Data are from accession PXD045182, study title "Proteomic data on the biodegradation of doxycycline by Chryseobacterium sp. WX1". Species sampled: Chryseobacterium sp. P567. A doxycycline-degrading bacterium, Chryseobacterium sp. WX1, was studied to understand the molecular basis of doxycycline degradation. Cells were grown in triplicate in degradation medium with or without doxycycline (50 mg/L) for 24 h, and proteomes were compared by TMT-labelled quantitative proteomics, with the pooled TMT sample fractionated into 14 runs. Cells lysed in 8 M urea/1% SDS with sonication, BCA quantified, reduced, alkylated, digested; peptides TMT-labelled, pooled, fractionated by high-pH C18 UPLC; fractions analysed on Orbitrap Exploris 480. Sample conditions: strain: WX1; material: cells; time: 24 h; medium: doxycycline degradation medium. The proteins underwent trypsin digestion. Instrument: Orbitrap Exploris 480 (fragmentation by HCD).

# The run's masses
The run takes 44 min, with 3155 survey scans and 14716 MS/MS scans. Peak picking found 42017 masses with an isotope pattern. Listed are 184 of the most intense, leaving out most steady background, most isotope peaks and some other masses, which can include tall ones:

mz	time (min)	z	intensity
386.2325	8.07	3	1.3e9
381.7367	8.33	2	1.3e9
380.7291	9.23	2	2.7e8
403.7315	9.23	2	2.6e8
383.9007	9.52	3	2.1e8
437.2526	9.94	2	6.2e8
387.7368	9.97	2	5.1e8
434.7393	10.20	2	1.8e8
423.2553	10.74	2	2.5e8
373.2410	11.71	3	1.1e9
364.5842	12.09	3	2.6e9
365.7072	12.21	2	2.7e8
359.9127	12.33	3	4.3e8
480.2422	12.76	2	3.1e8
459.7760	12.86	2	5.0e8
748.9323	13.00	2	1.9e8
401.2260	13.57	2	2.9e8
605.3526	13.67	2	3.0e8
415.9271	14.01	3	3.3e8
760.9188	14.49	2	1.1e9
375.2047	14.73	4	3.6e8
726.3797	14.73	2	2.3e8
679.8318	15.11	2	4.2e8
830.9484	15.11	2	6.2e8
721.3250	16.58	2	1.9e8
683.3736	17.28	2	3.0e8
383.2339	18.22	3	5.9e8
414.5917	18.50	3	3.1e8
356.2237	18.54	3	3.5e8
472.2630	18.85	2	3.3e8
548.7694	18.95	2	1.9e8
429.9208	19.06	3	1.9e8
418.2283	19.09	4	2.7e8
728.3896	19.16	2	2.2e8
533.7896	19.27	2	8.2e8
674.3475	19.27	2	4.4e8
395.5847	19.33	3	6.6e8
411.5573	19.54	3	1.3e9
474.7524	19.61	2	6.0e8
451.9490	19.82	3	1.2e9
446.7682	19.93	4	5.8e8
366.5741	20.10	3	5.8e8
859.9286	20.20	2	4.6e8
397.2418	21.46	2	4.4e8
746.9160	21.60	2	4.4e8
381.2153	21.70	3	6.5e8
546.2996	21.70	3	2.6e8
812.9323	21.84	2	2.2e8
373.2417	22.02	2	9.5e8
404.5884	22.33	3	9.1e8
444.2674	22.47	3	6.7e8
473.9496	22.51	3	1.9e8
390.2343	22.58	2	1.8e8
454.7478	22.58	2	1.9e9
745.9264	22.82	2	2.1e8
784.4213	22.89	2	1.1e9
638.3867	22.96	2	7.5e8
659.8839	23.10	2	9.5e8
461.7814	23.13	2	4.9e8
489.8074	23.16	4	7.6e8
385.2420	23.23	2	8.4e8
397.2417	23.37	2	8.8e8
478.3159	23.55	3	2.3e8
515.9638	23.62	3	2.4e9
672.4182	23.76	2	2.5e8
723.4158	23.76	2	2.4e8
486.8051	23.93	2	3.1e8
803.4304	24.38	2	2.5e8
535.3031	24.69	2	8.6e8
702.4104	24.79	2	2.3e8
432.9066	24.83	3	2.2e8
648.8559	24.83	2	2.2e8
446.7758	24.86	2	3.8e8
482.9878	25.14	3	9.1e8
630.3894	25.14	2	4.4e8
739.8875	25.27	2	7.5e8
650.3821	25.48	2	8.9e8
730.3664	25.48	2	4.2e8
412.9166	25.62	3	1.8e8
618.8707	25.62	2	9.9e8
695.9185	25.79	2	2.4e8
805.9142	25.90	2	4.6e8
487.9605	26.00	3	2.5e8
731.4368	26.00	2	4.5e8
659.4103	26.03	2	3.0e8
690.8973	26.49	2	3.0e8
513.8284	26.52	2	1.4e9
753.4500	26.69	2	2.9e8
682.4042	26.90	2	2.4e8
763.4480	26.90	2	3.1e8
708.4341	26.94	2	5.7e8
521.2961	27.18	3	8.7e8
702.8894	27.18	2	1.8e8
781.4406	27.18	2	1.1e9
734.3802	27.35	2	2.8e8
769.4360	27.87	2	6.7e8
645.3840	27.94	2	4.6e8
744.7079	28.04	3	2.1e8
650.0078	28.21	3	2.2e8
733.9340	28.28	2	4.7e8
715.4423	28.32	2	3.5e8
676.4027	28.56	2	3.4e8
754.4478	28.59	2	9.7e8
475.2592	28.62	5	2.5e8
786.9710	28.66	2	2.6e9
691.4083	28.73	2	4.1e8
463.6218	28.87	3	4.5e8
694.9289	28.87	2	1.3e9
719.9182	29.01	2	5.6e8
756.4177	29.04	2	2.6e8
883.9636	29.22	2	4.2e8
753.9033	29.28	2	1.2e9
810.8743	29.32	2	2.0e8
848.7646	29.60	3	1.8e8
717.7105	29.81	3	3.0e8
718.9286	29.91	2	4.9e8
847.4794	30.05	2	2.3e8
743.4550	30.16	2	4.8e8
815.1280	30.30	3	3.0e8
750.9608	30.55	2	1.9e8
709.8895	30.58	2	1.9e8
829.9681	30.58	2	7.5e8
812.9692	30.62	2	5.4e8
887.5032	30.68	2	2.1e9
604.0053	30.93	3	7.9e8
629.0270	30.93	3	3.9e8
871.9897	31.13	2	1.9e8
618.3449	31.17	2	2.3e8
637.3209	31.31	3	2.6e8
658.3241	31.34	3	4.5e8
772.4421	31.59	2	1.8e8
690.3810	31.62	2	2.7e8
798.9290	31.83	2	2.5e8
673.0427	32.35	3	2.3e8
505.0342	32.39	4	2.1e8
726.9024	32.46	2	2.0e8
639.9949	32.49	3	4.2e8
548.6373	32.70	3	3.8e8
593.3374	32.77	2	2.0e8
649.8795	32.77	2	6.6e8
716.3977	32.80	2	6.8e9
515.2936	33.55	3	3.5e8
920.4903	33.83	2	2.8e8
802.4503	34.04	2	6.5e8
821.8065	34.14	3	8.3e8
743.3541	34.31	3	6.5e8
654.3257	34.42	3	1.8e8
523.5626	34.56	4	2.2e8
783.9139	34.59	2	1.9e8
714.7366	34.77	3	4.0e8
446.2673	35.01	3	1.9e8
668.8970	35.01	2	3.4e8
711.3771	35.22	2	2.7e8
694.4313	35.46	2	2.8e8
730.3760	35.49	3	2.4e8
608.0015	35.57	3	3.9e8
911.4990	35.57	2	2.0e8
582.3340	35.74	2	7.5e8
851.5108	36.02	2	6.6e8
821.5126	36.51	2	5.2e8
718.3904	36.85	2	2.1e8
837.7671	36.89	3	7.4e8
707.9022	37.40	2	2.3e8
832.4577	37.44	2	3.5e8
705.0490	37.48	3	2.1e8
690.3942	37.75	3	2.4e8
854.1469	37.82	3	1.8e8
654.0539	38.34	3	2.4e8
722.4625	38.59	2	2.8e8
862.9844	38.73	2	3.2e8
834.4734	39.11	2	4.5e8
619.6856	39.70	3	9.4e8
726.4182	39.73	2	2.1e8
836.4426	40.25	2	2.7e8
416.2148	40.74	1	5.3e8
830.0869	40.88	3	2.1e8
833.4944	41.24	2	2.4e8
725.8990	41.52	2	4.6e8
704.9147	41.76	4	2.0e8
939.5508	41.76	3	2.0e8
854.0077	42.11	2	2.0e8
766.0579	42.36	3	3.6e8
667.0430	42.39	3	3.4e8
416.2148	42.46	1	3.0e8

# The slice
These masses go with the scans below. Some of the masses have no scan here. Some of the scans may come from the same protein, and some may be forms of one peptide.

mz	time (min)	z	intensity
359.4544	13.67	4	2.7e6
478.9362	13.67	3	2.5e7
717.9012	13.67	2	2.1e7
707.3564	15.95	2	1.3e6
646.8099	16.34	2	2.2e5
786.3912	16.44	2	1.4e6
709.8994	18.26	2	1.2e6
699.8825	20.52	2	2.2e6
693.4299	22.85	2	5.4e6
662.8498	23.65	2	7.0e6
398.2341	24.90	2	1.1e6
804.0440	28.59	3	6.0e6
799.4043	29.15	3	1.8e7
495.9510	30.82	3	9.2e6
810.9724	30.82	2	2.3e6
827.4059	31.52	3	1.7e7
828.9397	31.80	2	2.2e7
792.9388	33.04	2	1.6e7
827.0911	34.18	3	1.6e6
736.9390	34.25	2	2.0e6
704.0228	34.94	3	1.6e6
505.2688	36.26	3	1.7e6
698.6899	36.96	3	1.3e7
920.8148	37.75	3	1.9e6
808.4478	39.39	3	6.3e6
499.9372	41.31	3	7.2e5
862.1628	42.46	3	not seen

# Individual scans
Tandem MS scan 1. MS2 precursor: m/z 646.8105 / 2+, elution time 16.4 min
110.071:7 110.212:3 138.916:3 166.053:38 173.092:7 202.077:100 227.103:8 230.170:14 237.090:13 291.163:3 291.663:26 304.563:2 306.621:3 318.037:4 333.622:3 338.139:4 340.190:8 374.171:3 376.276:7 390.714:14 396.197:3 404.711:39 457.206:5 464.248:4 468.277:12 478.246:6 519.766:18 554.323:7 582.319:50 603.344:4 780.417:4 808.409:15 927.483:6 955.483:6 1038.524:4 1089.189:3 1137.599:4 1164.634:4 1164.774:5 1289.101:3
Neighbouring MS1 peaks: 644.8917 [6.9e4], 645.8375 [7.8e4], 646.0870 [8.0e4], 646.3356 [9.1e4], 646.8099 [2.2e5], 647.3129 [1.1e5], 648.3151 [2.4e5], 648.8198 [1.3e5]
Fragment annotation: 166.053 [y1], 237.090 [y2], 338.139 [y3], 468.277 [b2], 582.319 [b3], 340.190 [b4^2], 808.409 [b5], 404.711 [b5^2], 955.483 [b6], 478.246 [b6^2], 173.092 [y2-CH4SO], 396.197 [b5-NH3^2], 1038.524 [b7-H2O], 519.766 [b7-H2O^2], 554.323 [a3], 780.417 [a5], 927.483 [a6], 227.103 [int(PE)], 374.171 [int(PEF)], 110.071 [imm(H)], 230.170 [intact tag]
Top hit: (tmt)-THNPEFTAM(ox) [secure]

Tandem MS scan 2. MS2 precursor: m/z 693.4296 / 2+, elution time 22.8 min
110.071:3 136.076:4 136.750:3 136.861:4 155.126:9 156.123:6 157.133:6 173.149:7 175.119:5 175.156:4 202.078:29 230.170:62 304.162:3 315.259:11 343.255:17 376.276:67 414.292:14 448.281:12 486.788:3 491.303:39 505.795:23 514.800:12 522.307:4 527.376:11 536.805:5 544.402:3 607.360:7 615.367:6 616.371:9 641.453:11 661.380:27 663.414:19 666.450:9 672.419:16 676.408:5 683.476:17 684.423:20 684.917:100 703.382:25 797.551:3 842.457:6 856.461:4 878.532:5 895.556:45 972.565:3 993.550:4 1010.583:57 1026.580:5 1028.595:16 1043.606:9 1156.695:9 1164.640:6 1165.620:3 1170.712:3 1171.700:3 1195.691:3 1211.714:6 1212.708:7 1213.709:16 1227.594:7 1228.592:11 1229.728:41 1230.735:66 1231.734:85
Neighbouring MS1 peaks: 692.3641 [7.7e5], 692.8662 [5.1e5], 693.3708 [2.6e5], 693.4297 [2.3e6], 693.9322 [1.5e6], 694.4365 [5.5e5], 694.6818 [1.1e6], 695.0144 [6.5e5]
Fragment annotation: 376.276 [y1], 491.303 [y2], 703.382 [y4], 972.565 [y6], 486.788 [y6^2], 1043.606 [y7], 522.307 [y7^2], 343.255 [b1], 414.292 [b2], 527.376 [b3], 683.476 [b4], 895.556 [b6], 448.281 [b6^2], 1010.583 [b7], 505.795 [b7^2], 842.457 [y5-NH3], 1026.580 [y7-NH3], 666.450 [b4-NH3], 878.532 [b6-NH3], 993.550 [b7-NH3], 315.259 [a1], 684.423 [parent-H2O^2], 684.917 [parent-NH3^2], 230.170 [intact tag]
Top hit: (tmt)-IAIRPDDK(tmt) [secure]

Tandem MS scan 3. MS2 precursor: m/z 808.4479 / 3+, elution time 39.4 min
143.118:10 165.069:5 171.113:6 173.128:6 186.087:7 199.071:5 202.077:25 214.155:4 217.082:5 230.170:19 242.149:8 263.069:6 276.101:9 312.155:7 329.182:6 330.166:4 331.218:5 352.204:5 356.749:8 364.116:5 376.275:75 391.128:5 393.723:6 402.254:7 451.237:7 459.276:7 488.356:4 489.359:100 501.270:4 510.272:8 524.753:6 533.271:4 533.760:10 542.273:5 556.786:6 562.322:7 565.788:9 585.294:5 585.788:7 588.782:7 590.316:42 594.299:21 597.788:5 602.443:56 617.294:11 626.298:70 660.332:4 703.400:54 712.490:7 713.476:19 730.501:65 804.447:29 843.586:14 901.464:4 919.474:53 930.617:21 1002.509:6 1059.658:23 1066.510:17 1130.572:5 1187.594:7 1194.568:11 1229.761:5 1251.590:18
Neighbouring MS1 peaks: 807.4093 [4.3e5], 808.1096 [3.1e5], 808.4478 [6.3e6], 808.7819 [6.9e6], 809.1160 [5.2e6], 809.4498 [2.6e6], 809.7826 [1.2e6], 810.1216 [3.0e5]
Fragment annotation: 376.275 [y1], 489.359 [y2], 602.443 [y3], 730.501 [y4], 843.586 [y5], 930.617 [y6], 1059.658 [y7], 1229.761 [y9], 331.218 [b1], 402.254 [b2], 459.276 [b3], 590.316 [b4], 703.400 [b5], 804.447 [b6], 919.474 [b7], 1066.510 [b8], 1194.568 [b9], 1251.590 [b10], 712.490 [y4-H2O], 713.476 [y4-NH3], 901.464 [b7-H2O], 1002.509 [b8-CH4SO], 1130.572 [b9-CH4SO], 1187.594 [b10-CH4SO], 562.322 [a4], 143.118 [int(GI-CO)], 171.113 [int(GI)], 186.087 [int(QG)], 199.071 [int(TD-H2O)], 214.155 [int(IQ-CO)], 217.082 [int(TD)], 242.149 [int(IQ)], 263.069 [int(DM(ox))], 276.101 [int(M(ox)Q)], 312.155 [int(LTD-H2O)], 329.182 [int(SIQ)], 330.166 [int(LTD)], 364.116 [int(TDM(ox))], 391.128 [int(DM(ox)Q)], 230.170 [intact tag]
Top hit: (tmt)-TAGMLTDM(ox)QGIESIQIIK(tmt) [secure]

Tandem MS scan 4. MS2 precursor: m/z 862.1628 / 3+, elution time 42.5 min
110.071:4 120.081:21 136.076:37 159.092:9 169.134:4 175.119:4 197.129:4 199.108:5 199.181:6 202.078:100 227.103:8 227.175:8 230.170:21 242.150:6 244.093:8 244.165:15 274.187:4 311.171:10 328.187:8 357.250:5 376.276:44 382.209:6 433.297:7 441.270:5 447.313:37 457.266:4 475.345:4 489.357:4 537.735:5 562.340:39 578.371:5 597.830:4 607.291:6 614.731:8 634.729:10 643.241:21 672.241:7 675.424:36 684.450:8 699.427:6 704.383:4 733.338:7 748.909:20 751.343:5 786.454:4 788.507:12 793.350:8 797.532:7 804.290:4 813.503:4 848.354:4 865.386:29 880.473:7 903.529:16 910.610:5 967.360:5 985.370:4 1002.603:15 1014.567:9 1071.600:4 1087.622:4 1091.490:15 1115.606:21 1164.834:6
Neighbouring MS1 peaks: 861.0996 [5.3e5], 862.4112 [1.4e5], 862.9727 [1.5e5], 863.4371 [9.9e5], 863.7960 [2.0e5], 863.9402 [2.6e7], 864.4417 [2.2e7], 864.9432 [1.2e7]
Fragment annotation: 376.276 [y1], 475.345 [y2], 675.424 [y4], 788.507 [y5], 684.450 [b4], 797.532 [b5], 910.610 [b6], 230.170 [intact tag]
Top hit: (tmt)-VILEILNSQEEPMALAEVK(tmt) [favoured]

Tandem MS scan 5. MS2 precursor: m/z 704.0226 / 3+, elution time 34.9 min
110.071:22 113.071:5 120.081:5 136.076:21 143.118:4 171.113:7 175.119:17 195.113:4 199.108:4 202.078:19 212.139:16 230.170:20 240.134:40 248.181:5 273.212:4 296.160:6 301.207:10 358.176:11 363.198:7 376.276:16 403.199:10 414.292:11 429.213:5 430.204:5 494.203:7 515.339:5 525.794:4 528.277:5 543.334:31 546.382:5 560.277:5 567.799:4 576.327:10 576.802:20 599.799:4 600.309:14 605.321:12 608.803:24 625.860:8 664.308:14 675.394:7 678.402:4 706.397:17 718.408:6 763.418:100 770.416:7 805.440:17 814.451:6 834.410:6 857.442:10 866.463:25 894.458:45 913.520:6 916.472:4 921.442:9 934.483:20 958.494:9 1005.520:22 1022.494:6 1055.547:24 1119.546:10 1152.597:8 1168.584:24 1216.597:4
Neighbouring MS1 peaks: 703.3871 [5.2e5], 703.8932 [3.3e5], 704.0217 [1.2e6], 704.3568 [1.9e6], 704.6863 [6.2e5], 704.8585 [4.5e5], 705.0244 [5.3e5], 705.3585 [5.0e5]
Fragment annotation: 175.119 [y1], 494.203 [y4], 664.308 [y6], 834.410 [y8], 921.442 [y9], 1022.494 [y10], 1119.546 [y11], 560.277 [y11^2], 1216.597 [y12], 608.803 [y12^2], 301.207 [b1], 414.292 [b2], 543.334 [b3], 706.397 [b4], 763.418 [b5], 894.458 [b6], 430.204 [y4-CH4SO], 600.309 [y6-CH4SO], 770.416 [y8-CH4SO], 857.442 [y9-CH4SO], 958.494 [y10-CH4SO], 1055.547 [y11-CH4SO], 528.277 [y11-CH4SO^2], 1152.597 [y12-CH4SO], 576.802 [y12-CH4SO^2], 599.799 [y12-H2O^2], 273.212 [a1], 515.339 [a3], 678.402 [a4], 866.463 [a6], 143.118 [int(GL-CO)], 171.113 [int(GL)], 195.113 [int(PP)], 199.108 [int(PT)], 296.160 [int(PPT)], 136.076 [imm(Y)], 230.170 [intact tag]
Top hit: (tmt)-ALEYGMPPTSGLGIGM(ox)DR [secure]

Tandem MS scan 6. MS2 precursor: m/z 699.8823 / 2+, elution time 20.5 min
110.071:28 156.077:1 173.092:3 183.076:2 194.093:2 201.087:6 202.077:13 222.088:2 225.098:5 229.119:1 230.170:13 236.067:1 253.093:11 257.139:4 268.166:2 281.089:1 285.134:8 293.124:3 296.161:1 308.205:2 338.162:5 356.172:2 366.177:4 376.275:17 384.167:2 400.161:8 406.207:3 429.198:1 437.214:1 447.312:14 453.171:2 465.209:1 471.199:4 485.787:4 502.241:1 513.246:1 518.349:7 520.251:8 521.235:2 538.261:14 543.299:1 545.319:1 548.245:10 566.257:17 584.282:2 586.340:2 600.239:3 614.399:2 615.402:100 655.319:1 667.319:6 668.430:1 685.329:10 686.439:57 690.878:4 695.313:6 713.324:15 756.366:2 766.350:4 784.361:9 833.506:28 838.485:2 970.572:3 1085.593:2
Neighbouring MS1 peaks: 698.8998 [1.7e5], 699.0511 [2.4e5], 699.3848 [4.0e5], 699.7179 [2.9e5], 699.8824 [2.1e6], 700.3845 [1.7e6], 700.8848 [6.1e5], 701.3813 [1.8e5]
Fragment annotation: 376.275 [y1], 447.312 [y2], 518.349 [y3], 615.402 [y4], 686.439 [y5], 833.506 [y6], 970.572 [y7], 485.787 [y7^2], 1085.593 [y8], 543.299 [y8^2], 201.087 [b2], 429.198 [b4], 566.257 [b5], 713.324 [b6], 784.361 [b7], 183.076 [b2-H2O], 296.161 [b3-H2O], 548.245 [b5-H2O], 695.313 [b6-H2O], 766.350 [b7-H2O], 173.092 [a2], 538.261 [a5], 685.329 [a6], 756.366 [a7], 690.878 [parent-H2O^2], 225.098 [int(DH-CO)], 229.119 [int(ID)], 253.093 [int(DH)], 257.139 [int(HF-CO)], 285.134 [int(HF)], 356.172 [int(HFA)], 366.177 [int(IDH)], 400.161 [int(DHF)], 437.214 [int(AIDH)], 471.199 [int(DHFA)], 513.246 [int(IDHF)], 110.071 [imm(H)], 230.170 [intact tag]
Top hit: EAIDHFAPAAK(tmt) [secure]

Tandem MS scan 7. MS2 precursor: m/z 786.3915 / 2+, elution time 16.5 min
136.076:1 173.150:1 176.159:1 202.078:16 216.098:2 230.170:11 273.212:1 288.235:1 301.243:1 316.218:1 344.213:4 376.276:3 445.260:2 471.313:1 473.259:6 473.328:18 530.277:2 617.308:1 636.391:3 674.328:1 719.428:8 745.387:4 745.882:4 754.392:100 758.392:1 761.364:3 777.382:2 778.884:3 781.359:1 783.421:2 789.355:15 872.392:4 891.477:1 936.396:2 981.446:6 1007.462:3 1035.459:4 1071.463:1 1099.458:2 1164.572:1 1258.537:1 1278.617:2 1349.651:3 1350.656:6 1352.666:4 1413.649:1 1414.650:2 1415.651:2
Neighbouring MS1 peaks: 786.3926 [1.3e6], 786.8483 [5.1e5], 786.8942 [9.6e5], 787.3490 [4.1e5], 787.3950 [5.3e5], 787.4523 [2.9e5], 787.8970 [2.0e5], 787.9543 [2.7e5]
Fragment annotation: 376.276 [y1], 473.328 [y2], 636.391 [y3], 783.421 [y4], 344.213 [b1], 473.259 [b2], 530.277 [b3], 617.308 [b4], 674.328 [b5], 789.355 [b6], 936.396 [b7], 1099.458 [b8], 719.428 [y4-CH4SO], 891.477 [y6-CH4SO], 1164.572 [y9-CH4SO], 872.392 [b7-CH4SO], 1035.459 [b8-CH4SO], 316.218 [a1], 445.260 [a2], 761.364 [a6], 1071.463 [a8], 754.392 [parent-CH4SO^2], 777.382 [parent-H2O^2], 136.076 [imm(Y)], 230.170 [intact tag]
Top hit: (tmt)-NEGSGDM(ox)YPK(tmt) [secure]

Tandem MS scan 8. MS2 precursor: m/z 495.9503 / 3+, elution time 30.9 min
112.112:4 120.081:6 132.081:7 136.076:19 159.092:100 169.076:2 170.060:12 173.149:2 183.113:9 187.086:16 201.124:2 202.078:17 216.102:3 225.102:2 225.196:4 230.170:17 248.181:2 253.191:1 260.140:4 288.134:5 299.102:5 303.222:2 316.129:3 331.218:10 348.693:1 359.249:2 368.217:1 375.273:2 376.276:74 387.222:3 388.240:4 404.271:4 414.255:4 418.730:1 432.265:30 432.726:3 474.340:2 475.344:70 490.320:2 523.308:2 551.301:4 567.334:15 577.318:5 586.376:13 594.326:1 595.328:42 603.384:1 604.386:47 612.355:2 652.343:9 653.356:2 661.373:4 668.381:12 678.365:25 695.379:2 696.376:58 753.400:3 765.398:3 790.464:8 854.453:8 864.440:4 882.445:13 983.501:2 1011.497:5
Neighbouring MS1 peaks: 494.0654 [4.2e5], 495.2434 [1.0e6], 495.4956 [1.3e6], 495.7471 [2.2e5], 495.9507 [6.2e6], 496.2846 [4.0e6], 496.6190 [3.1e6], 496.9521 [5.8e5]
Fragment annotation: 376.276 [y1], 475.344 [y2], 604.386 [y3], 790.464 [y4], 331.218 [b1], 432.265 [b2], 595.328 [b3], 696.376 [b4], 1011.497 [b6], 359.249 [y1-NH3], 586.376 [y3-H2O], 387.222 [y4-NH3^2], 414.255 [b2-H2O], 577.318 [b3-H2O], 678.365 [b4-H2O], 864.440 [b5-H2O], 303.222 [a1], 404.271 [a2], 567.334 [a3], 668.381 [a4], 983.501 [a6], 260.140 [int(TW-CO)], 288.134 [int(TW)], 316.129 [int(WE)], 136.076 [imm(Y)], 159.092 [imm(W)], 230.170 [intact tag]
Top hit: (tmt)-TTYTWEVK(tmt) [secure]

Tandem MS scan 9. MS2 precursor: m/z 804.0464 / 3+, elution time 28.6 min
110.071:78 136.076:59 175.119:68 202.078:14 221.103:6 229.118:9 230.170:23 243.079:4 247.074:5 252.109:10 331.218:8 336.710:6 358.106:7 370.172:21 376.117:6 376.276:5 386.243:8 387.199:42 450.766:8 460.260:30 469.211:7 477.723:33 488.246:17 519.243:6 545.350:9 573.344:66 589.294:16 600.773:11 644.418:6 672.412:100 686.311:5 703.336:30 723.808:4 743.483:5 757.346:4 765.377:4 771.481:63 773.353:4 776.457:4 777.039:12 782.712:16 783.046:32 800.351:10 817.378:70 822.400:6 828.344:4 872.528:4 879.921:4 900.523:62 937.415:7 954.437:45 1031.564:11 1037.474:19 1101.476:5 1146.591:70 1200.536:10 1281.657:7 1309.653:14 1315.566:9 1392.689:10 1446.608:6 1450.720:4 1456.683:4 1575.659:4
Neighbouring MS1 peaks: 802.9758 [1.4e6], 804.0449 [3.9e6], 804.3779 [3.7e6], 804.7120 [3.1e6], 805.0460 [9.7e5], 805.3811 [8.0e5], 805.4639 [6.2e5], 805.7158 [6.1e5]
Fragment annotation: 175.119 [y1], 387.199 [y3], 488.246 [y4], 589.294 [y5], 703.336 [y6], 817.378 [y7], 954.437 [y8], 477.723 [y8^2], 1101.476 [y9], 331.218 [b1], 460.260 [b2], 573.344 [b3], 672.412 [b4], 771.481 [b5], 900.523 [b6], 1031.564 [b7], 1146.591 [b8], 1309.653 [b9], 1456.683 [b10], 370.172 [y3-NH3], 686.311 [y6-NH3], 800.351 [y7-NH3], 937.415 [y8-NH3], 469.211 [y8-NH3^2], 1037.474 [y9-CH4SO], 1200.536 [y10-CH4SO], 1315.566 [y11-CH4SO], 1446.608 [y12-CH4SO], 1392.689 [b10-CH4SO], 545.350 [a3], 644.418 [a4], 743.483 [a5], 872.528 [a6], 1281.657 [a9], 782.712 [parent-CH4SO^3], 229.118 [int(VE)], 247.074 [int(MD)], 252.109 [int(HN)], 358.106 [int(EMD-H2O)], 376.117 [int(EMD)], 110.071 [imm(H)], 136.076 [imm(Y)], 230.170 [intact tag], 783.046 [parent-CH4SO^3 isotope]
Top hit: (tmt)-TEIVVEMDYM(ox)HNNTTPDR [secure]

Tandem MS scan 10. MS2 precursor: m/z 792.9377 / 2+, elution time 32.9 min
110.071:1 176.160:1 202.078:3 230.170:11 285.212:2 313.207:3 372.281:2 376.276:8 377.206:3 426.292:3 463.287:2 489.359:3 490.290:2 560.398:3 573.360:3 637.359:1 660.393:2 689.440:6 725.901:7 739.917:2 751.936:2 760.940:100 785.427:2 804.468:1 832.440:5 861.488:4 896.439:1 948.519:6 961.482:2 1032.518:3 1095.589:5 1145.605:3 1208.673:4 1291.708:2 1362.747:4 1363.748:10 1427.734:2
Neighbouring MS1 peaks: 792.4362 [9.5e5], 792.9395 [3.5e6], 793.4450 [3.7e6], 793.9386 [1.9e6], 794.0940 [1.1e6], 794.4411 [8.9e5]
Fragment annotation: 376.276 [y1], 489.359 [y2], 560.398 [y3], 689.440 [y4], 804.468 [y5], 861.488 [y6], 948.519 [y7], 1095.589 [y8], 1208.673 [y9], 377.206 [b1], 490.290 [b2], 637.359 [b3], 896.439 [b6], 426.292 [b2-CH4SO], 573.360 [b3-CH4SO], 660.393 [b4-CH4SO], 832.440 [b6-CH4SO], 961.482 [b7-CH4SO], 1032.518 [b8-CH4SO], 1145.605 [b9-CH4SO], 760.940 [parent-CH4SO^2], 230.170 [intact tag]
Top hit: (tmt)-M(ox)LFSGDEALK(tmt) [secure]

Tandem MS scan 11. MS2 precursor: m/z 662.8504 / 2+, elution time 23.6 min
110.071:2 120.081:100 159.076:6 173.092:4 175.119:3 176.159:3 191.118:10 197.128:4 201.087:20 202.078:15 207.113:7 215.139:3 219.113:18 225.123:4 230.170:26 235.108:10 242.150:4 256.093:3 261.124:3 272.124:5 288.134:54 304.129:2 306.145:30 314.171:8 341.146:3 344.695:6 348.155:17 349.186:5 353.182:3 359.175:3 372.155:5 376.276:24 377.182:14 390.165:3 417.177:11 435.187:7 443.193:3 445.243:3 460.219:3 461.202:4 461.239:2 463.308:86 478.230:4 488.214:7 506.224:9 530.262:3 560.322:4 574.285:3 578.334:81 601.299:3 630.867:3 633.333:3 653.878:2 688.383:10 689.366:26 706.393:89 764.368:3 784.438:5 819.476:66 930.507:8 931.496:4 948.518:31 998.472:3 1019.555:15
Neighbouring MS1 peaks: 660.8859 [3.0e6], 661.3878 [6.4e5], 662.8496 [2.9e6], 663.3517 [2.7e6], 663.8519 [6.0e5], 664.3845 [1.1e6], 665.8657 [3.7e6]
Fragment annotation: 376.276 [y1], 463.308 [y2], 578.334 [y3], 706.393 [y4], 819.476 [y5], 948.518 [y6], 1019.555 [y7], 159.076 [b2], 306.145 [b3], 377.182 [b4], 506.224 [b5], 560.322 [y3-H2O], 688.383 [y4-H2O], 689.366 [y4-NH3], 930.507 [y6-H2O], 931.496 [y6-NH3], 288.134 [b3-H2O], 359.175 [b4-H2O], 488.214 [b5-H2O], 601.299 [b6-H2O], 349.186 [a4], 478.230 [a5], 173.092 [int(AE-CO)], 191.118 [int(FA-CO)], 201.087 [int(AE)], 207.113 [int(SF-CO)], 219.113 [int(FA)], 235.108 [int(SF)], 242.150 [int(LQ)], 314.171 [int(AEL)], 348.155 [int(FAE)], 435.187 [int(SFAE)], 461.239 [int(FAEL)], 120.081 [imm(F)], 230.170 [intact tag]
Top hit: ASFAELQDSK(tmt) [secure]

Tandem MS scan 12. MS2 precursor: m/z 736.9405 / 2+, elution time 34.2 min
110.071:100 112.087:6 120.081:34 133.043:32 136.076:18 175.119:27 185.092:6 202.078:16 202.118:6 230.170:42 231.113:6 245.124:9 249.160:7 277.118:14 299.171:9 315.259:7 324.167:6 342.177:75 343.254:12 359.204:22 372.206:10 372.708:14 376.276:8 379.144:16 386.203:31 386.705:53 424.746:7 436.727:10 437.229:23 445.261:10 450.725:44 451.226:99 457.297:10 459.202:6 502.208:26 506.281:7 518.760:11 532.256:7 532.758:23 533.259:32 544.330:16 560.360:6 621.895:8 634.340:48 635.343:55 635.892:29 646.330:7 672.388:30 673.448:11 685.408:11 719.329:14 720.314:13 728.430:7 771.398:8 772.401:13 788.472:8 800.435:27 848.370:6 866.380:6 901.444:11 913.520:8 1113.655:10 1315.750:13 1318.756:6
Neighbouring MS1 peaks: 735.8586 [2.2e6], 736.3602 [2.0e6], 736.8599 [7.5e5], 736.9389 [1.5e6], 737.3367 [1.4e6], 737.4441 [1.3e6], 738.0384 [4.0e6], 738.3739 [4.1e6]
Fragment annotation: 560.360 [y3], 673.448 [y4], 788.472 [y5], 343.254 [b1], 457.297 [b2], 685.408 [b4], 800.435 [b5], 913.520 [b6], 635.892 [b7^2], 185.092 [y2-H2O], 315.259 [a1], 728.430 [parent-NH3^2], 230.170 [intact tag]
Top hit: (tmt)-LNIDDIK(tmt)PS [probable]

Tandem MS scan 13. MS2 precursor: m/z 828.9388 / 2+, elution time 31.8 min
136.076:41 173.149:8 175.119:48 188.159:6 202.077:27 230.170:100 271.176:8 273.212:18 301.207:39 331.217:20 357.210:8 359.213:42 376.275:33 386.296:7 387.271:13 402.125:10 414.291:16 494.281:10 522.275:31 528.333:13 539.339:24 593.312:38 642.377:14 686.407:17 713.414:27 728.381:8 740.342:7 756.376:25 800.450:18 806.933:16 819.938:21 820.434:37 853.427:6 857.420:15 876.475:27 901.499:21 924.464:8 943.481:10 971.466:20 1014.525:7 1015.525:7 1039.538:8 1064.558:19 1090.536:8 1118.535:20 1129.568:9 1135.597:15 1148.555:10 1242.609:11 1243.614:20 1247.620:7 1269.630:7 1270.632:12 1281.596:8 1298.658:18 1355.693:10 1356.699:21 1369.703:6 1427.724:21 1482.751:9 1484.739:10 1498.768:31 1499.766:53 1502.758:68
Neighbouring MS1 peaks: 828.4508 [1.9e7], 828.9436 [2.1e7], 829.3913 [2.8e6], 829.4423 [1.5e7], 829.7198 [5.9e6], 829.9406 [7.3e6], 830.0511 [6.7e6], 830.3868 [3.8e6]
Fragment annotation: 376.275 [y1], 539.339 [y2], 686.407 [y3], 800.450 [y4], 901.499 [y5], 1064.558 [y6], 1135.597 [y7], 1298.658 [y8], 359.213 [b1], 522.275 [b2], 593.312 [b3], 756.376 [b4], 857.420 [b5], 971.466 [b6], 1118.535 [b7], 1281.596 [b8], 331.217 [a1], 494.281 [a2], 728.381 [a4], 1090.536 [a7], 819.938 [parent-H2O^2], 136.076 [imm(Y)], 230.170 [intact tag], 820.434 [parent-H2O^2 isotope]
Top hit: (tmt)-EYAYTNFYK(tmt) [secure]

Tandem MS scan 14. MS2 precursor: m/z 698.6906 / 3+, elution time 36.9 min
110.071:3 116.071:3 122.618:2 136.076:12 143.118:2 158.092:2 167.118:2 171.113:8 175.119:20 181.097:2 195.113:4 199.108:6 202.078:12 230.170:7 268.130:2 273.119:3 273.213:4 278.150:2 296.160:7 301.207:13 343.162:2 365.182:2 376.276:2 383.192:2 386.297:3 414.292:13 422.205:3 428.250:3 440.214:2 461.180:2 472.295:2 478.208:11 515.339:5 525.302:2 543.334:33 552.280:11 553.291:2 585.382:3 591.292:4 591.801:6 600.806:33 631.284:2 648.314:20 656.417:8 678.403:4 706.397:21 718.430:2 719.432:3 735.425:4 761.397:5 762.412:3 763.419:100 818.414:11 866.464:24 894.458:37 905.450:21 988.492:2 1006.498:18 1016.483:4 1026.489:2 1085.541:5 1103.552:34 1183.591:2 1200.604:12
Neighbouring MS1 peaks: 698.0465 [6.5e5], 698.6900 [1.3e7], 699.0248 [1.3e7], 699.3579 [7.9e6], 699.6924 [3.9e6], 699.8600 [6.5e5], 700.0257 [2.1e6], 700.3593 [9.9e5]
Relative to scan 5, this peptide measures about 16.00 Da lighter. The peaks in common include that scan's b1, b2, b3, b4, b5, b6 and y1. Shifted by that mass: scan 5's y4 to 478.208, y6 to 648.314, y8 to 818.414, y9 to 905.450, y10 to 1006.498.
Fragment annotation: 175.119 [y1], 478.208 [y4], 591.292 [y5], 648.314 [y6], 761.397 [y7], 818.414 [y8], 905.450 [y9], 1006.498 [y10], 1103.552 [y11], 552.280 [y11^2], 1200.604 [y12], 600.806 [y12^2], 301.207 [b1], 414.292 [b2], 543.334 [b3], 706.397 [b4], 763.419 [b5], 894.458 [b6], 158.092 [y1-NH3], 273.119 [y2-NH3], 461.180 [y4-NH3], 631.284 [y6-NH3], 988.492 [y10-H2O], 1085.541 [y11-H2O], 591.801 [y12-H2O^2], 273.213 [a1], 386.297 [a2], 515.339 [a3], 678.403 [a4], 735.425 [a5], 866.464 [a6], 143.118 [int(GL-CO)], 167.118 [int(PP-CO)], 171.113 [int(GL)], 181.097 [int(PT-H2O)], 195.113 [int(PP)], 199.108 [int(PT)], 278.150 [int(PPT-H2O)], 296.160 [int(PPT)], 343.162 [int(PTSG)], 383.192 [int(PPTS)], 440.214 [int(PPTSG)], 136.076 [imm(Y)], 230.170 [intact tag]
Top hit: (tmt)-ALEYGMPPTSGLGIGMDR [secure]

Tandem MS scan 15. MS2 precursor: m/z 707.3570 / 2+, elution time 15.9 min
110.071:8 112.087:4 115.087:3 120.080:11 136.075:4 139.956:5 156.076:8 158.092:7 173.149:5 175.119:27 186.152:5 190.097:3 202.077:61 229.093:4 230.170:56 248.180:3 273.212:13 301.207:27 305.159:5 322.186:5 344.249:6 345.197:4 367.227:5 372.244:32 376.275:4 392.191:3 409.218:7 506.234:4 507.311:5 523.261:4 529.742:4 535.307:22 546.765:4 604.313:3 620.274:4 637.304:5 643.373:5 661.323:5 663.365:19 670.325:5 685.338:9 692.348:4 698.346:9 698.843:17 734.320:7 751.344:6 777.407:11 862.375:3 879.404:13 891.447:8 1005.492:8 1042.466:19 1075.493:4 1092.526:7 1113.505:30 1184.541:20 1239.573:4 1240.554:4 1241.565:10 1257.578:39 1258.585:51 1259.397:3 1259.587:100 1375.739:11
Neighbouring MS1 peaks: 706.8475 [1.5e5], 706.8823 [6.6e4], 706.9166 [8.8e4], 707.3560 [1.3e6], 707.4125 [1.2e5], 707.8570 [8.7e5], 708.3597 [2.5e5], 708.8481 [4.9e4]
Fragment annotation: 175.119 [y1], 322.186 [y2], 409.218 [y3], 523.261 [y4], 637.304 [y5], 751.344 [y6], 879.404 [y7], 1042.466 [y8], 1113.505 [y9], 301.207 [b1], 372.244 [b2], 535.307 [b3], 663.365 [b4], 777.407 [b5], 891.447 [b6], 1005.492 [b7], 1092.526 [b8], 158.092 [y1-NH3], 305.159 [y2-NH3], 392.191 [y3-NH3], 506.234 [y4-NH3], 620.274 [y5-NH3], 734.320 [y6-NH3], 862.375 [y7-NH3], 1075.493 [b8-NH3], 273.212 [a1], 344.249 [a2], 507.311 [a3], 698.346 [parent-H2O^2], 698.843 [parent-NH3^2], 229.093 [int(NN)], 112.087 [imm(R-NH3)], 120.080 [imm(F)], 136.075 [imm(Y)], 230.170 [intact tag]
Top hit: (tmt)-AAYQNNNSFR [secure]

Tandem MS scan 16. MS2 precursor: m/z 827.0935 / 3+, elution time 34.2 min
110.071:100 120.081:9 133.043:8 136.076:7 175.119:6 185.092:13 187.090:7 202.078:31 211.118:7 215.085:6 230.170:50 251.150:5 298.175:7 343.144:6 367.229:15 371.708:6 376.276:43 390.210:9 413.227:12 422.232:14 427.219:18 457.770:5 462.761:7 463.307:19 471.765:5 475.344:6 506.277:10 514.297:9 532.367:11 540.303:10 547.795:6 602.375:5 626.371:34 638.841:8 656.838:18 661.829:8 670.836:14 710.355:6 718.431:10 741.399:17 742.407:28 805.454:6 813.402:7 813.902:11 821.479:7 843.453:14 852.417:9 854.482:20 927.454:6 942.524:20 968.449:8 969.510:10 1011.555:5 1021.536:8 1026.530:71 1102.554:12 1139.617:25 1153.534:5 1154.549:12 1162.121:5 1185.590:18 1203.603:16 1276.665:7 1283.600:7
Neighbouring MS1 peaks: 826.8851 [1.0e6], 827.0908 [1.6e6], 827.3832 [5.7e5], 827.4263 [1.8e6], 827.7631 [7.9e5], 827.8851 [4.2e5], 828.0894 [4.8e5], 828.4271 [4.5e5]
Fragment annotation: 376.276 [y1], 463.307 [y2], 626.371 [y3], 741.399 [y4], 854.482 [y5], 969.510 [y6], 1026.530 [y7], 1139.617 [y8], 1276.665 [y9], 638.841 [y9^2], 367.229 [b1], 514.297 [b2], 742.407 [b4], 371.708 [b4^2], 843.453 [b5], 422.232 [b5^2], 942.524 [b6], 471.765 [b6^2], 1102.554 [b7], 1203.603 [b8], 670.836 [b9^2], 813.402 [b12^2], 927.454 [b14^2], 413.227 [b5-H2O^2], 462.761 [b6-H2O^2], 1185.590 [b8-H2O], 661.829 [b9-H2O^2], 251.150 [int(HI)], 110.071 [imm(H)], 120.081 [imm(F)], 133.043 [imm(C(cam))], 136.076 [imm(Y)], 230.170 [intact tag], 813.902 [b12^2 isotope]
Top hit: (tmt)-HFLDTVC(cam)THIGDLDYSK(tmt) [secure]

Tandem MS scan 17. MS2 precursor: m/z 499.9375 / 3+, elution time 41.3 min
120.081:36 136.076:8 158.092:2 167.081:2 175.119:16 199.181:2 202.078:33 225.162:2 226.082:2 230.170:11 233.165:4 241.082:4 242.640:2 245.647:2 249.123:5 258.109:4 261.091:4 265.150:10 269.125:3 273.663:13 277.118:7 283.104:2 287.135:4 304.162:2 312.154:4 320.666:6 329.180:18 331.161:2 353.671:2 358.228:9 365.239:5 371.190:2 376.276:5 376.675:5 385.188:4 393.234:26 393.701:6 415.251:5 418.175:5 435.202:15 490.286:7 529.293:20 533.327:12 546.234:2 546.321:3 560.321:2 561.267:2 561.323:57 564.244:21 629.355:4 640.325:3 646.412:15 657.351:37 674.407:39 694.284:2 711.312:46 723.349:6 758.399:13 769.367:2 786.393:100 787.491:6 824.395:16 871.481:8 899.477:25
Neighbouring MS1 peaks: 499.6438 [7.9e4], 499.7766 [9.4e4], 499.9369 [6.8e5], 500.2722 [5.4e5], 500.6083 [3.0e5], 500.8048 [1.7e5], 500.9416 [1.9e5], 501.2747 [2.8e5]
Fragment annotation: 175.119 [y1], 304.162 [y2], 435.202 [y3], 564.244 [y4], 711.312 [y5], 824.395 [y6], 393.234 [b1], 490.286 [b2], 561.323 [b3], 674.407 [b4], 787.491 [b5], 158.092 [y1-NH3], 287.135 [y2-NH3], 418.175 [y3-NH3], 546.234 [y4-H2O], 694.284 [y5-NH3], 365.239 [a1], 533.327 [a3], 646.412 [a4], 249.123 [int(FE-CO)], 261.091 [int(EM)], 277.118 [int(FE)], 120.081 [imm(F)], 136.076 [imm(Y)], 230.170 [intact tag]
Top hit: (tmt)-YPAIIFEMER [secure]

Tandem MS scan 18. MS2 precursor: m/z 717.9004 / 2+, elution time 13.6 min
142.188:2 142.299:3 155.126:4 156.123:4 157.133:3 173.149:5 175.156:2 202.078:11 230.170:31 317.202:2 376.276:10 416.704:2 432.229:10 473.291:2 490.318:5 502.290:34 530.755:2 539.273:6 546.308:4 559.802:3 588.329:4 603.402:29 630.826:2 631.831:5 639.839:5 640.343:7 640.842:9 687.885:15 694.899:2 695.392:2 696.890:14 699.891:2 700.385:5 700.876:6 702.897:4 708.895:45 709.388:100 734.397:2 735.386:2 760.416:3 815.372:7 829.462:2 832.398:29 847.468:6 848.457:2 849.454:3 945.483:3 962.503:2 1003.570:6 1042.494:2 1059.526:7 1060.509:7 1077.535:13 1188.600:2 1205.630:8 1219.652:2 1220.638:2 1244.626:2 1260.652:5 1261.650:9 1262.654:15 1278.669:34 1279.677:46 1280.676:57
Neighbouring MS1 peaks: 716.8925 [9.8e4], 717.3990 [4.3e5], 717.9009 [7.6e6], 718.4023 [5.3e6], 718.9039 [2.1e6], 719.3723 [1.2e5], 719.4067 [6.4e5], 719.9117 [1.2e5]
Fragment annotation: 376.276 [y1], 490.318 [y2], 603.402 [y3], 847.468 [y5], 1003.570 [y6], 502.290 [y6^2], 559.802 [y7^2], 317.202 [b1], 432.229 [b2], 588.329 [b3], 832.398 [b5], 416.704 [b5^2], 945.483 [b6], 1059.526 [b7], 473.291 [y2-NH3], 829.462 [y5-H2O], 815.372 [b5-NH3], 1042.494 [b7-NH3], 708.895 [parent-H2O^2], 709.388 [parent-NH3^2], 230.170 [intact tag]
Top hit: (tmt)-SDREDLNK(tmt) [probable]

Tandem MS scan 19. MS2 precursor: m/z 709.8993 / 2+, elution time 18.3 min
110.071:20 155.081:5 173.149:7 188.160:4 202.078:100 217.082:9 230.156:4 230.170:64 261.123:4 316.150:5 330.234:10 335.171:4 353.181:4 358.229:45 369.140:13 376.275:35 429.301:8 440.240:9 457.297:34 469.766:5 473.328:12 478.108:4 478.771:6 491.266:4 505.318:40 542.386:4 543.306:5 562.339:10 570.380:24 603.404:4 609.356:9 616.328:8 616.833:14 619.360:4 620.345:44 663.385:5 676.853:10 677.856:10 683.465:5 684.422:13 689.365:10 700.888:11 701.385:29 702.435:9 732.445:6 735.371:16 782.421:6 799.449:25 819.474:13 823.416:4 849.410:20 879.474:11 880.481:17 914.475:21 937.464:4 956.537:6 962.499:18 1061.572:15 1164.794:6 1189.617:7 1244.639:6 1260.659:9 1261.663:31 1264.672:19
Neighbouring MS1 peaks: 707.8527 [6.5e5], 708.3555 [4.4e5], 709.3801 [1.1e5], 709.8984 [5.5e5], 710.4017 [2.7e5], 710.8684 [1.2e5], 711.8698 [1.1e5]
Fragment annotation: 376.275 [y1], 505.318 [y2], 620.345 [y3], 735.371 [y4], 849.410 [y5], 962.499 [y6], 1061.572 [y7], 358.229 [b1], 457.297 [b2], 570.380 [b3], 684.422 [b4], 799.449 [b5], 914.475 [b6], 782.421 [b5-NH3], 330.234 [a1], 429.301 [a2], 542.386 [a3], 700.888 [parent-H2O^2], 701.385 [parent-NH3^2], 230.170 [intact tag]
Top hit: (tmt)-QVINN(deam)DEK(tmt) [secure]

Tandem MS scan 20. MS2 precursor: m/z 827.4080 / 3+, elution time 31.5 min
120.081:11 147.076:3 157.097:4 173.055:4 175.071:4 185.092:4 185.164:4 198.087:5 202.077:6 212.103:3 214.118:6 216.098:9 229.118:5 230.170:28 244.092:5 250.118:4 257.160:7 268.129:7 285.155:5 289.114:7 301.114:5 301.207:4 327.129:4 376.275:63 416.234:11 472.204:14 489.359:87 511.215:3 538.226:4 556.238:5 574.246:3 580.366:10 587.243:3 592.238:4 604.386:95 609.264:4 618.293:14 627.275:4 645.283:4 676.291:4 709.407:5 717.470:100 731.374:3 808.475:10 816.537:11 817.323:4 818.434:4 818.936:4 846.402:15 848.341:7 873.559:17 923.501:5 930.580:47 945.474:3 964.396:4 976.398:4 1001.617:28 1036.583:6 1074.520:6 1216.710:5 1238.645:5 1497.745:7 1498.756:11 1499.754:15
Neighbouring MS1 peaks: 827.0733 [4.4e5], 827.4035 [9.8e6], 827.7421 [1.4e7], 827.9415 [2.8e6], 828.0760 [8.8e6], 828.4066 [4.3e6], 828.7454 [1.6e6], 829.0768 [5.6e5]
Fragment annotation: 376.275 [y1], 489.359 [y2], 604.386 [y3], 717.470 [y4], 816.537 [y5], 873.559 [y6], 930.580 [y7], 1001.617 [y8], 1216.710 [y10], 731.374 [y20^3], 175.071 [b2], 289.114 [b3], 574.246 [b6], 645.283 [b7], 817.323 [b9], 964.396 [b10], 945.474 [y17-NH3^2], 556.238 [b6-H2O], 627.275 [b7-H2O], 147.076 [a2], 157.097 [int(GV)], 173.055 [int(DG)], 185.092 [int(PS)], 198.087 [int(QS-H2O)], 212.103 [int(NP)], 214.118 [int(GGV)], 216.098 [int(QS)], 229.118 [int(ID)], 244.092 [int(DQ)], 285.155 [int(AGGV)], 301.114 [int(GDQ)], 472.204 [int(PSTAD)], 120.081 [imm(F)], 230.170 [intact tag]
Top hit: SSNPSTADGFGDQSQAGGVIDLK(tmt) [secure]

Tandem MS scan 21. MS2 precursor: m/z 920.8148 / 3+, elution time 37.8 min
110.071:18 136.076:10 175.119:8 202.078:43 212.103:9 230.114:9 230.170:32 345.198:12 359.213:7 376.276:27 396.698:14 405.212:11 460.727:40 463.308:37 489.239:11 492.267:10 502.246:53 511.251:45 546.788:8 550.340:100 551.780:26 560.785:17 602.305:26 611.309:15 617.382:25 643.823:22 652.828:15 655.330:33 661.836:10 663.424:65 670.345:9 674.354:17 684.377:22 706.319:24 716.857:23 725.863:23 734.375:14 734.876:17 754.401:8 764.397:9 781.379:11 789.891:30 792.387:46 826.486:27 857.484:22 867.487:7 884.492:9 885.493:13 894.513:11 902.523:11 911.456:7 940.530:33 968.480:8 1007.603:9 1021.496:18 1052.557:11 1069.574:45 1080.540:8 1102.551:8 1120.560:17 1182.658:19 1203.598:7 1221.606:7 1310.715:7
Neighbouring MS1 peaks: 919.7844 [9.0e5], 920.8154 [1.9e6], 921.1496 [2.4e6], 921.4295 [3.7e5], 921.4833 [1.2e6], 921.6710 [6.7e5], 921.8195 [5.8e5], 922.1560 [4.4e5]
Fragment annotation: 376.276 [y1], 463.308 [y2], 550.340 [y3], 663.424 [y4], 826.486 [y5], 940.530 [y6], 1182.658 [y8], 1310.715 [y9], 345.198 [b1], 492.267 [b2], 655.330 [b3], 792.387 [b4], 396.698 [b4^2], 460.727 [b5^2], 1021.496 [b6], 511.251 [b6^2], 1120.560 [b7], 560.785 [b7^2], 1221.606 [b8], 611.309 [b8^2], 661.836 [b9^2], 725.863 [b10^2], 789.891 [b11^2], 502.246 [b6-H2O^2], 1102.551 [b7-H2O], 551.780 [b7-H2O^2], 1203.598 [b8-H2O], 602.305 [b8-H2O^2], 652.828 [b9-H2O^2], 716.857 [b10-H2O^2], 781.379 [b11-NH3^2], 764.397 [a4], 212.103 [int(QT-H2O)], 230.114 [int(QT)], 110.071 [imm(H)], 136.076 [imm(Y)], 230.170 [intact tag]
Top hit: (tmt)-DFYHQTVTTQQVE(me)NYISSK(tmt) [outside chance]

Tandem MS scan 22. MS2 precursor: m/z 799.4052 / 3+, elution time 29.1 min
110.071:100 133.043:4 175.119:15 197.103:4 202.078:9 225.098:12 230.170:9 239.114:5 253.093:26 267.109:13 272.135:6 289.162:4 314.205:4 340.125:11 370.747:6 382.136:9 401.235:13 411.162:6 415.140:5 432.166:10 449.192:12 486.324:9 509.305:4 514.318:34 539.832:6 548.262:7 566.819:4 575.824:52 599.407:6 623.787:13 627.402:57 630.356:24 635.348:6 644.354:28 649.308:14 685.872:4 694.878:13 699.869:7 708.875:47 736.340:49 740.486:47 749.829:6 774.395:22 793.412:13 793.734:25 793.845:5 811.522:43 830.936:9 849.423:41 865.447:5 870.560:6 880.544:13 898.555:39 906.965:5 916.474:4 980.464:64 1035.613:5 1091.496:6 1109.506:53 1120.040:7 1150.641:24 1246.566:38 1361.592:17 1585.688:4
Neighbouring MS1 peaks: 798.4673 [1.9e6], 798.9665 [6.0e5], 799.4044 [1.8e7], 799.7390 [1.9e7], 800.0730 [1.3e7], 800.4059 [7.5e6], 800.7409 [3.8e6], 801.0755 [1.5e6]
Fragment annotation: 175.119 [y1], 289.162 [y2], 449.192 [y3], 225.098 [y3^2], 548.262 [y4], 649.308 [y5], 736.340 [y6], 849.423 [y7], 980.464 [y8], 1109.506 [y9], 1246.566 [y10], 623.787 [y10^2], 1361.592 [y11], 749.829 [y12^2], 1585.688 [y13], 401.235 [b2], 514.318 [b3], 627.402 [b4], 740.486 [b5], 811.522 [b6], 898.555 [b7], 1035.613 [b8], 1150.641 [b9], 575.824 [b9^2], 644.354 [b10^2], 708.875 [b11^2], 774.395 [b12^2], 830.936 [b13^2], 272.135 [y2-NH3], 432.166 [y3-NH3], 1091.496 [y9-H2O], 880.544 [b7-H2O], 509.305 [b8-H2O^2], 566.819 [b9-H2O^2], 635.348 [b10-H2O^2], 699.869 [b11-H2O^2], 865.447 [b14-H2O^2], 486.324 [a3], 599.407 [a4], 870.560 [a7], 793.734 [parent-NH3^3], 239.114 [int(HE-CO)], 253.093 [int(HD)], 267.109 [int(HE)], 340.125 [int(SHD)], 382.136 [int(DHE)], 411.162 [int(ASHD)], 110.071 [imm(H)], 133.043 [imm(C(cam))], 230.170 [intact tag]
Top hit: (tmt)-GNLLLASHDHEMLSTVC(cam)NR [uncertain]; (tmt)-GNILLASHDHEMLSTVC(cam)NR [uncertain]
Mass alone cannot separate the I and L versions.

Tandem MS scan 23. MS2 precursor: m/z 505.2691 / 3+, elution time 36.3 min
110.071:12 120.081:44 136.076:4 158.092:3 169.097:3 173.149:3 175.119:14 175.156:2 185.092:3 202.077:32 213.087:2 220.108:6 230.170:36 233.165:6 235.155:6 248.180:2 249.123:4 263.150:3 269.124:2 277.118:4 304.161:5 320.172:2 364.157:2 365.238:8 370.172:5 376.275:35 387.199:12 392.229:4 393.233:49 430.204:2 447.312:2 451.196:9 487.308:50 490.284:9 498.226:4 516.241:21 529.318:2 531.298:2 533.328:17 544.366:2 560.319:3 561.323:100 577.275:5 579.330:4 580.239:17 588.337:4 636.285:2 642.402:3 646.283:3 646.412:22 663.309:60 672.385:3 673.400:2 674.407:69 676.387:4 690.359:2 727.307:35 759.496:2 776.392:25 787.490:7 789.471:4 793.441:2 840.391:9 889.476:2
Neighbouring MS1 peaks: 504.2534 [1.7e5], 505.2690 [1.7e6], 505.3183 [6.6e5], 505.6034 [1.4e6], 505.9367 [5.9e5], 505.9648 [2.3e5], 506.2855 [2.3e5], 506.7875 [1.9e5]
Relative to scan 17, the neutral mass is about 15.99 Da heavier. The peaks in common include that scan's b1, b2, b3, b4, b5, y1 and y2. Shifted by that mass: scan 17's y3 to 451.196, y4 to 580.239, y5 to 727.307, y6 to 840.391.
Fragment annotation: 175.119 [y1], 304.161 [y2], 451.196 [y3], 580.239 [y4], 727.307 [y5], 364.157 [y5^2], 840.391 [y6], 393.233 [b1], 490.284 [b2], 561.323 [b3], 674.407 [b4], 787.490 [b5], 158.092 [y1-NH3], 387.199 [y3-CH4SO], 516.241 [y4-CH4SO], 663.309 [y5-CH4SO], 776.392 [y6-CH4SO], 889.476 [y7-CH4SO], 365.238 [a1], 533.328 [a3], 646.412 [a4], 759.496 [a5], 169.097 [int(PA)], 249.123 [int(FE-CO)], 277.118 [int(FE)], 120.081 [imm(F)], 136.076 [imm(Y)], 230.170 [intact tag]
Top hit: (tmt)-YPAIIFEM(ox)ER [secure]

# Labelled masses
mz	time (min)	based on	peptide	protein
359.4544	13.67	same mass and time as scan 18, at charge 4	(tmt)-SDREDLNK(tmt)	TonB-dependent siderophore receptor (A0A411DNI3)
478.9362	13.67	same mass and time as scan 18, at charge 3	(tmt)-SDREDLNK(tmt)	TonB-dependent siderophore receptor (A0A411DNI3)
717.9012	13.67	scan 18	(tmt)-SDREDLNK(tmt)	TonB-dependent siderophore receptor (A0A411DNI3)
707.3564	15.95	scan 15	(tmt)-AAYQNNNSFR	TonB-dependent siderophore receptor (A0A411DNI3)
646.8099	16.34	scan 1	(tmt)-THNPEFTAM(ox)	lysS
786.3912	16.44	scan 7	(tmt)-NEGSGDM(ox)YPK(tmt)	M1 family peptidase (A0A411DQ93)
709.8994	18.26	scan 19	(tmt)-QVINN(deam)DEK(tmt)	a variant or close relative of M1 family peptidase (A0A411DQ93)
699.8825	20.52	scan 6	EAIDHFAPAAK(tmt)	Peptidase S8 (A0A411DQV9)
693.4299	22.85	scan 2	(tmt)-IAIRPDDK(tmt)	TonB-dependent siderophore receptor (A0A411DNI3)
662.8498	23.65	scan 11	ASFAELQDSK(tmt)	lysS
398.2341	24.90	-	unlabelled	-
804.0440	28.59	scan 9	(tmt)-TEIVVEMDYM(ox)HNNTTPDR	TonB-dependent siderophore receptor (A0A411DNI3)
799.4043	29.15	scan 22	(tmt)-GNLLLASHDHEMLSTVC(cam)NR (I or L uncertain)	Probable ATP-binding protein YbiT (A0AAD1DX06)
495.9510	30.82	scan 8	(tmt)-TTYTWEVK(tmt)	M1 family peptidase (A0A411DQ93)
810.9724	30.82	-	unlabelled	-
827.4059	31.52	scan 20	SSNPSTADGFGDQSQAGGVIDLK(tmt)	Peptidase S8 (A0A411DQV9)
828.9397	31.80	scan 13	(tmt)-EYAYTNFYK(tmt)	Peptidase S8 (A0A411DQV9)
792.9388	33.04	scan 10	(tmt)-M(ox)LFSGDEALK(tmt)	Probable ATP-binding protein YbiT (A0AAD1DX06)
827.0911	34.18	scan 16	(tmt)-HFLDTVC(cam)THIGDLDYSK(tmt)	Probable ATP-binding protein YbiT (A0AAD1DX06)
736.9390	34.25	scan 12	(tmt)-LNIDDIK(tmt)PS	Probable ATP-binding protein YbiT (A0AAD1DX06)
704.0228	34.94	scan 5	(tmt)-ALEYGMPPTSGLGIGM(ox)DR	lysS
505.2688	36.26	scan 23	(tmt)-YPAIIFEM(ox)ER	Probable ATP-binding protein YbiT (A0AAD1DX06)
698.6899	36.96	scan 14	(tmt)-ALEYGMPPTSGLGIGMDR	lysS
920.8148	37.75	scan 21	(tmt)-DFYHQTVTTQQVE(me)NYISSK(tmt) (only a guess)	M1 family peptidase (A0A411DQ93), if the peptide is right
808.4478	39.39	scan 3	(tmt)-TAGMLTDM(ox)QGIESIQIIK(tmt)	TonB-dependent siderophore receptor (A0A411DNI3)
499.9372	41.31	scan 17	(tmt)-YPAIIFEMER	Probable ATP-binding protein YbiT (A0AAD1DX06)
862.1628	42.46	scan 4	(tmt)-VILEILNSQEEPMALAEVK(tmt) (uncertain)	lysS, if the peptide is right

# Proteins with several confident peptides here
- Scans 1, 5, 11 and 14: 3 peptides of Lysine--tRNA ligase (lysS, A0A411DLS2, Chryseobacterium indologenes). These scans cover residues 64-73, 264-272 and 456-473 of its 565 residues. Scan 4 may belong here too.
- Scans 2, 3, 9, 15 and 18: 5 peptides of TonB-dependent siderophore receptor (EU348_12360, A0A411DNI3, Chryseobacterium indologenes). These scans cover residues 127-144, 211-220, 234-259 and 346-353 of its 723 residues.
- Scans 6, 13 and 20: 3 peptides of Peptidase S8 (EU348_16830, A0A411DQV9, Chryseobacterium indologenes). These scans cover residues 256-266, 507-529 and 533-541 of its 560 residues.
- Scans 7, 8 and 19: 3 peptides of M1 family peptidase (EU348_15745, A0A411DQ93, Chryseobacterium indologenes) or of its close relatives. Scan 21 may belong here too.
- Scans 10, 12, 16, 17, 22 and 23: 5 peptides of Probable ATP-binding protein YbiT (EG352_17465, A0AAD1DX06, Chryseobacterium indologenes). These scans cover residues 213-229, 292-300, 304-313, 427-436 and 488-506 of its 540 residues.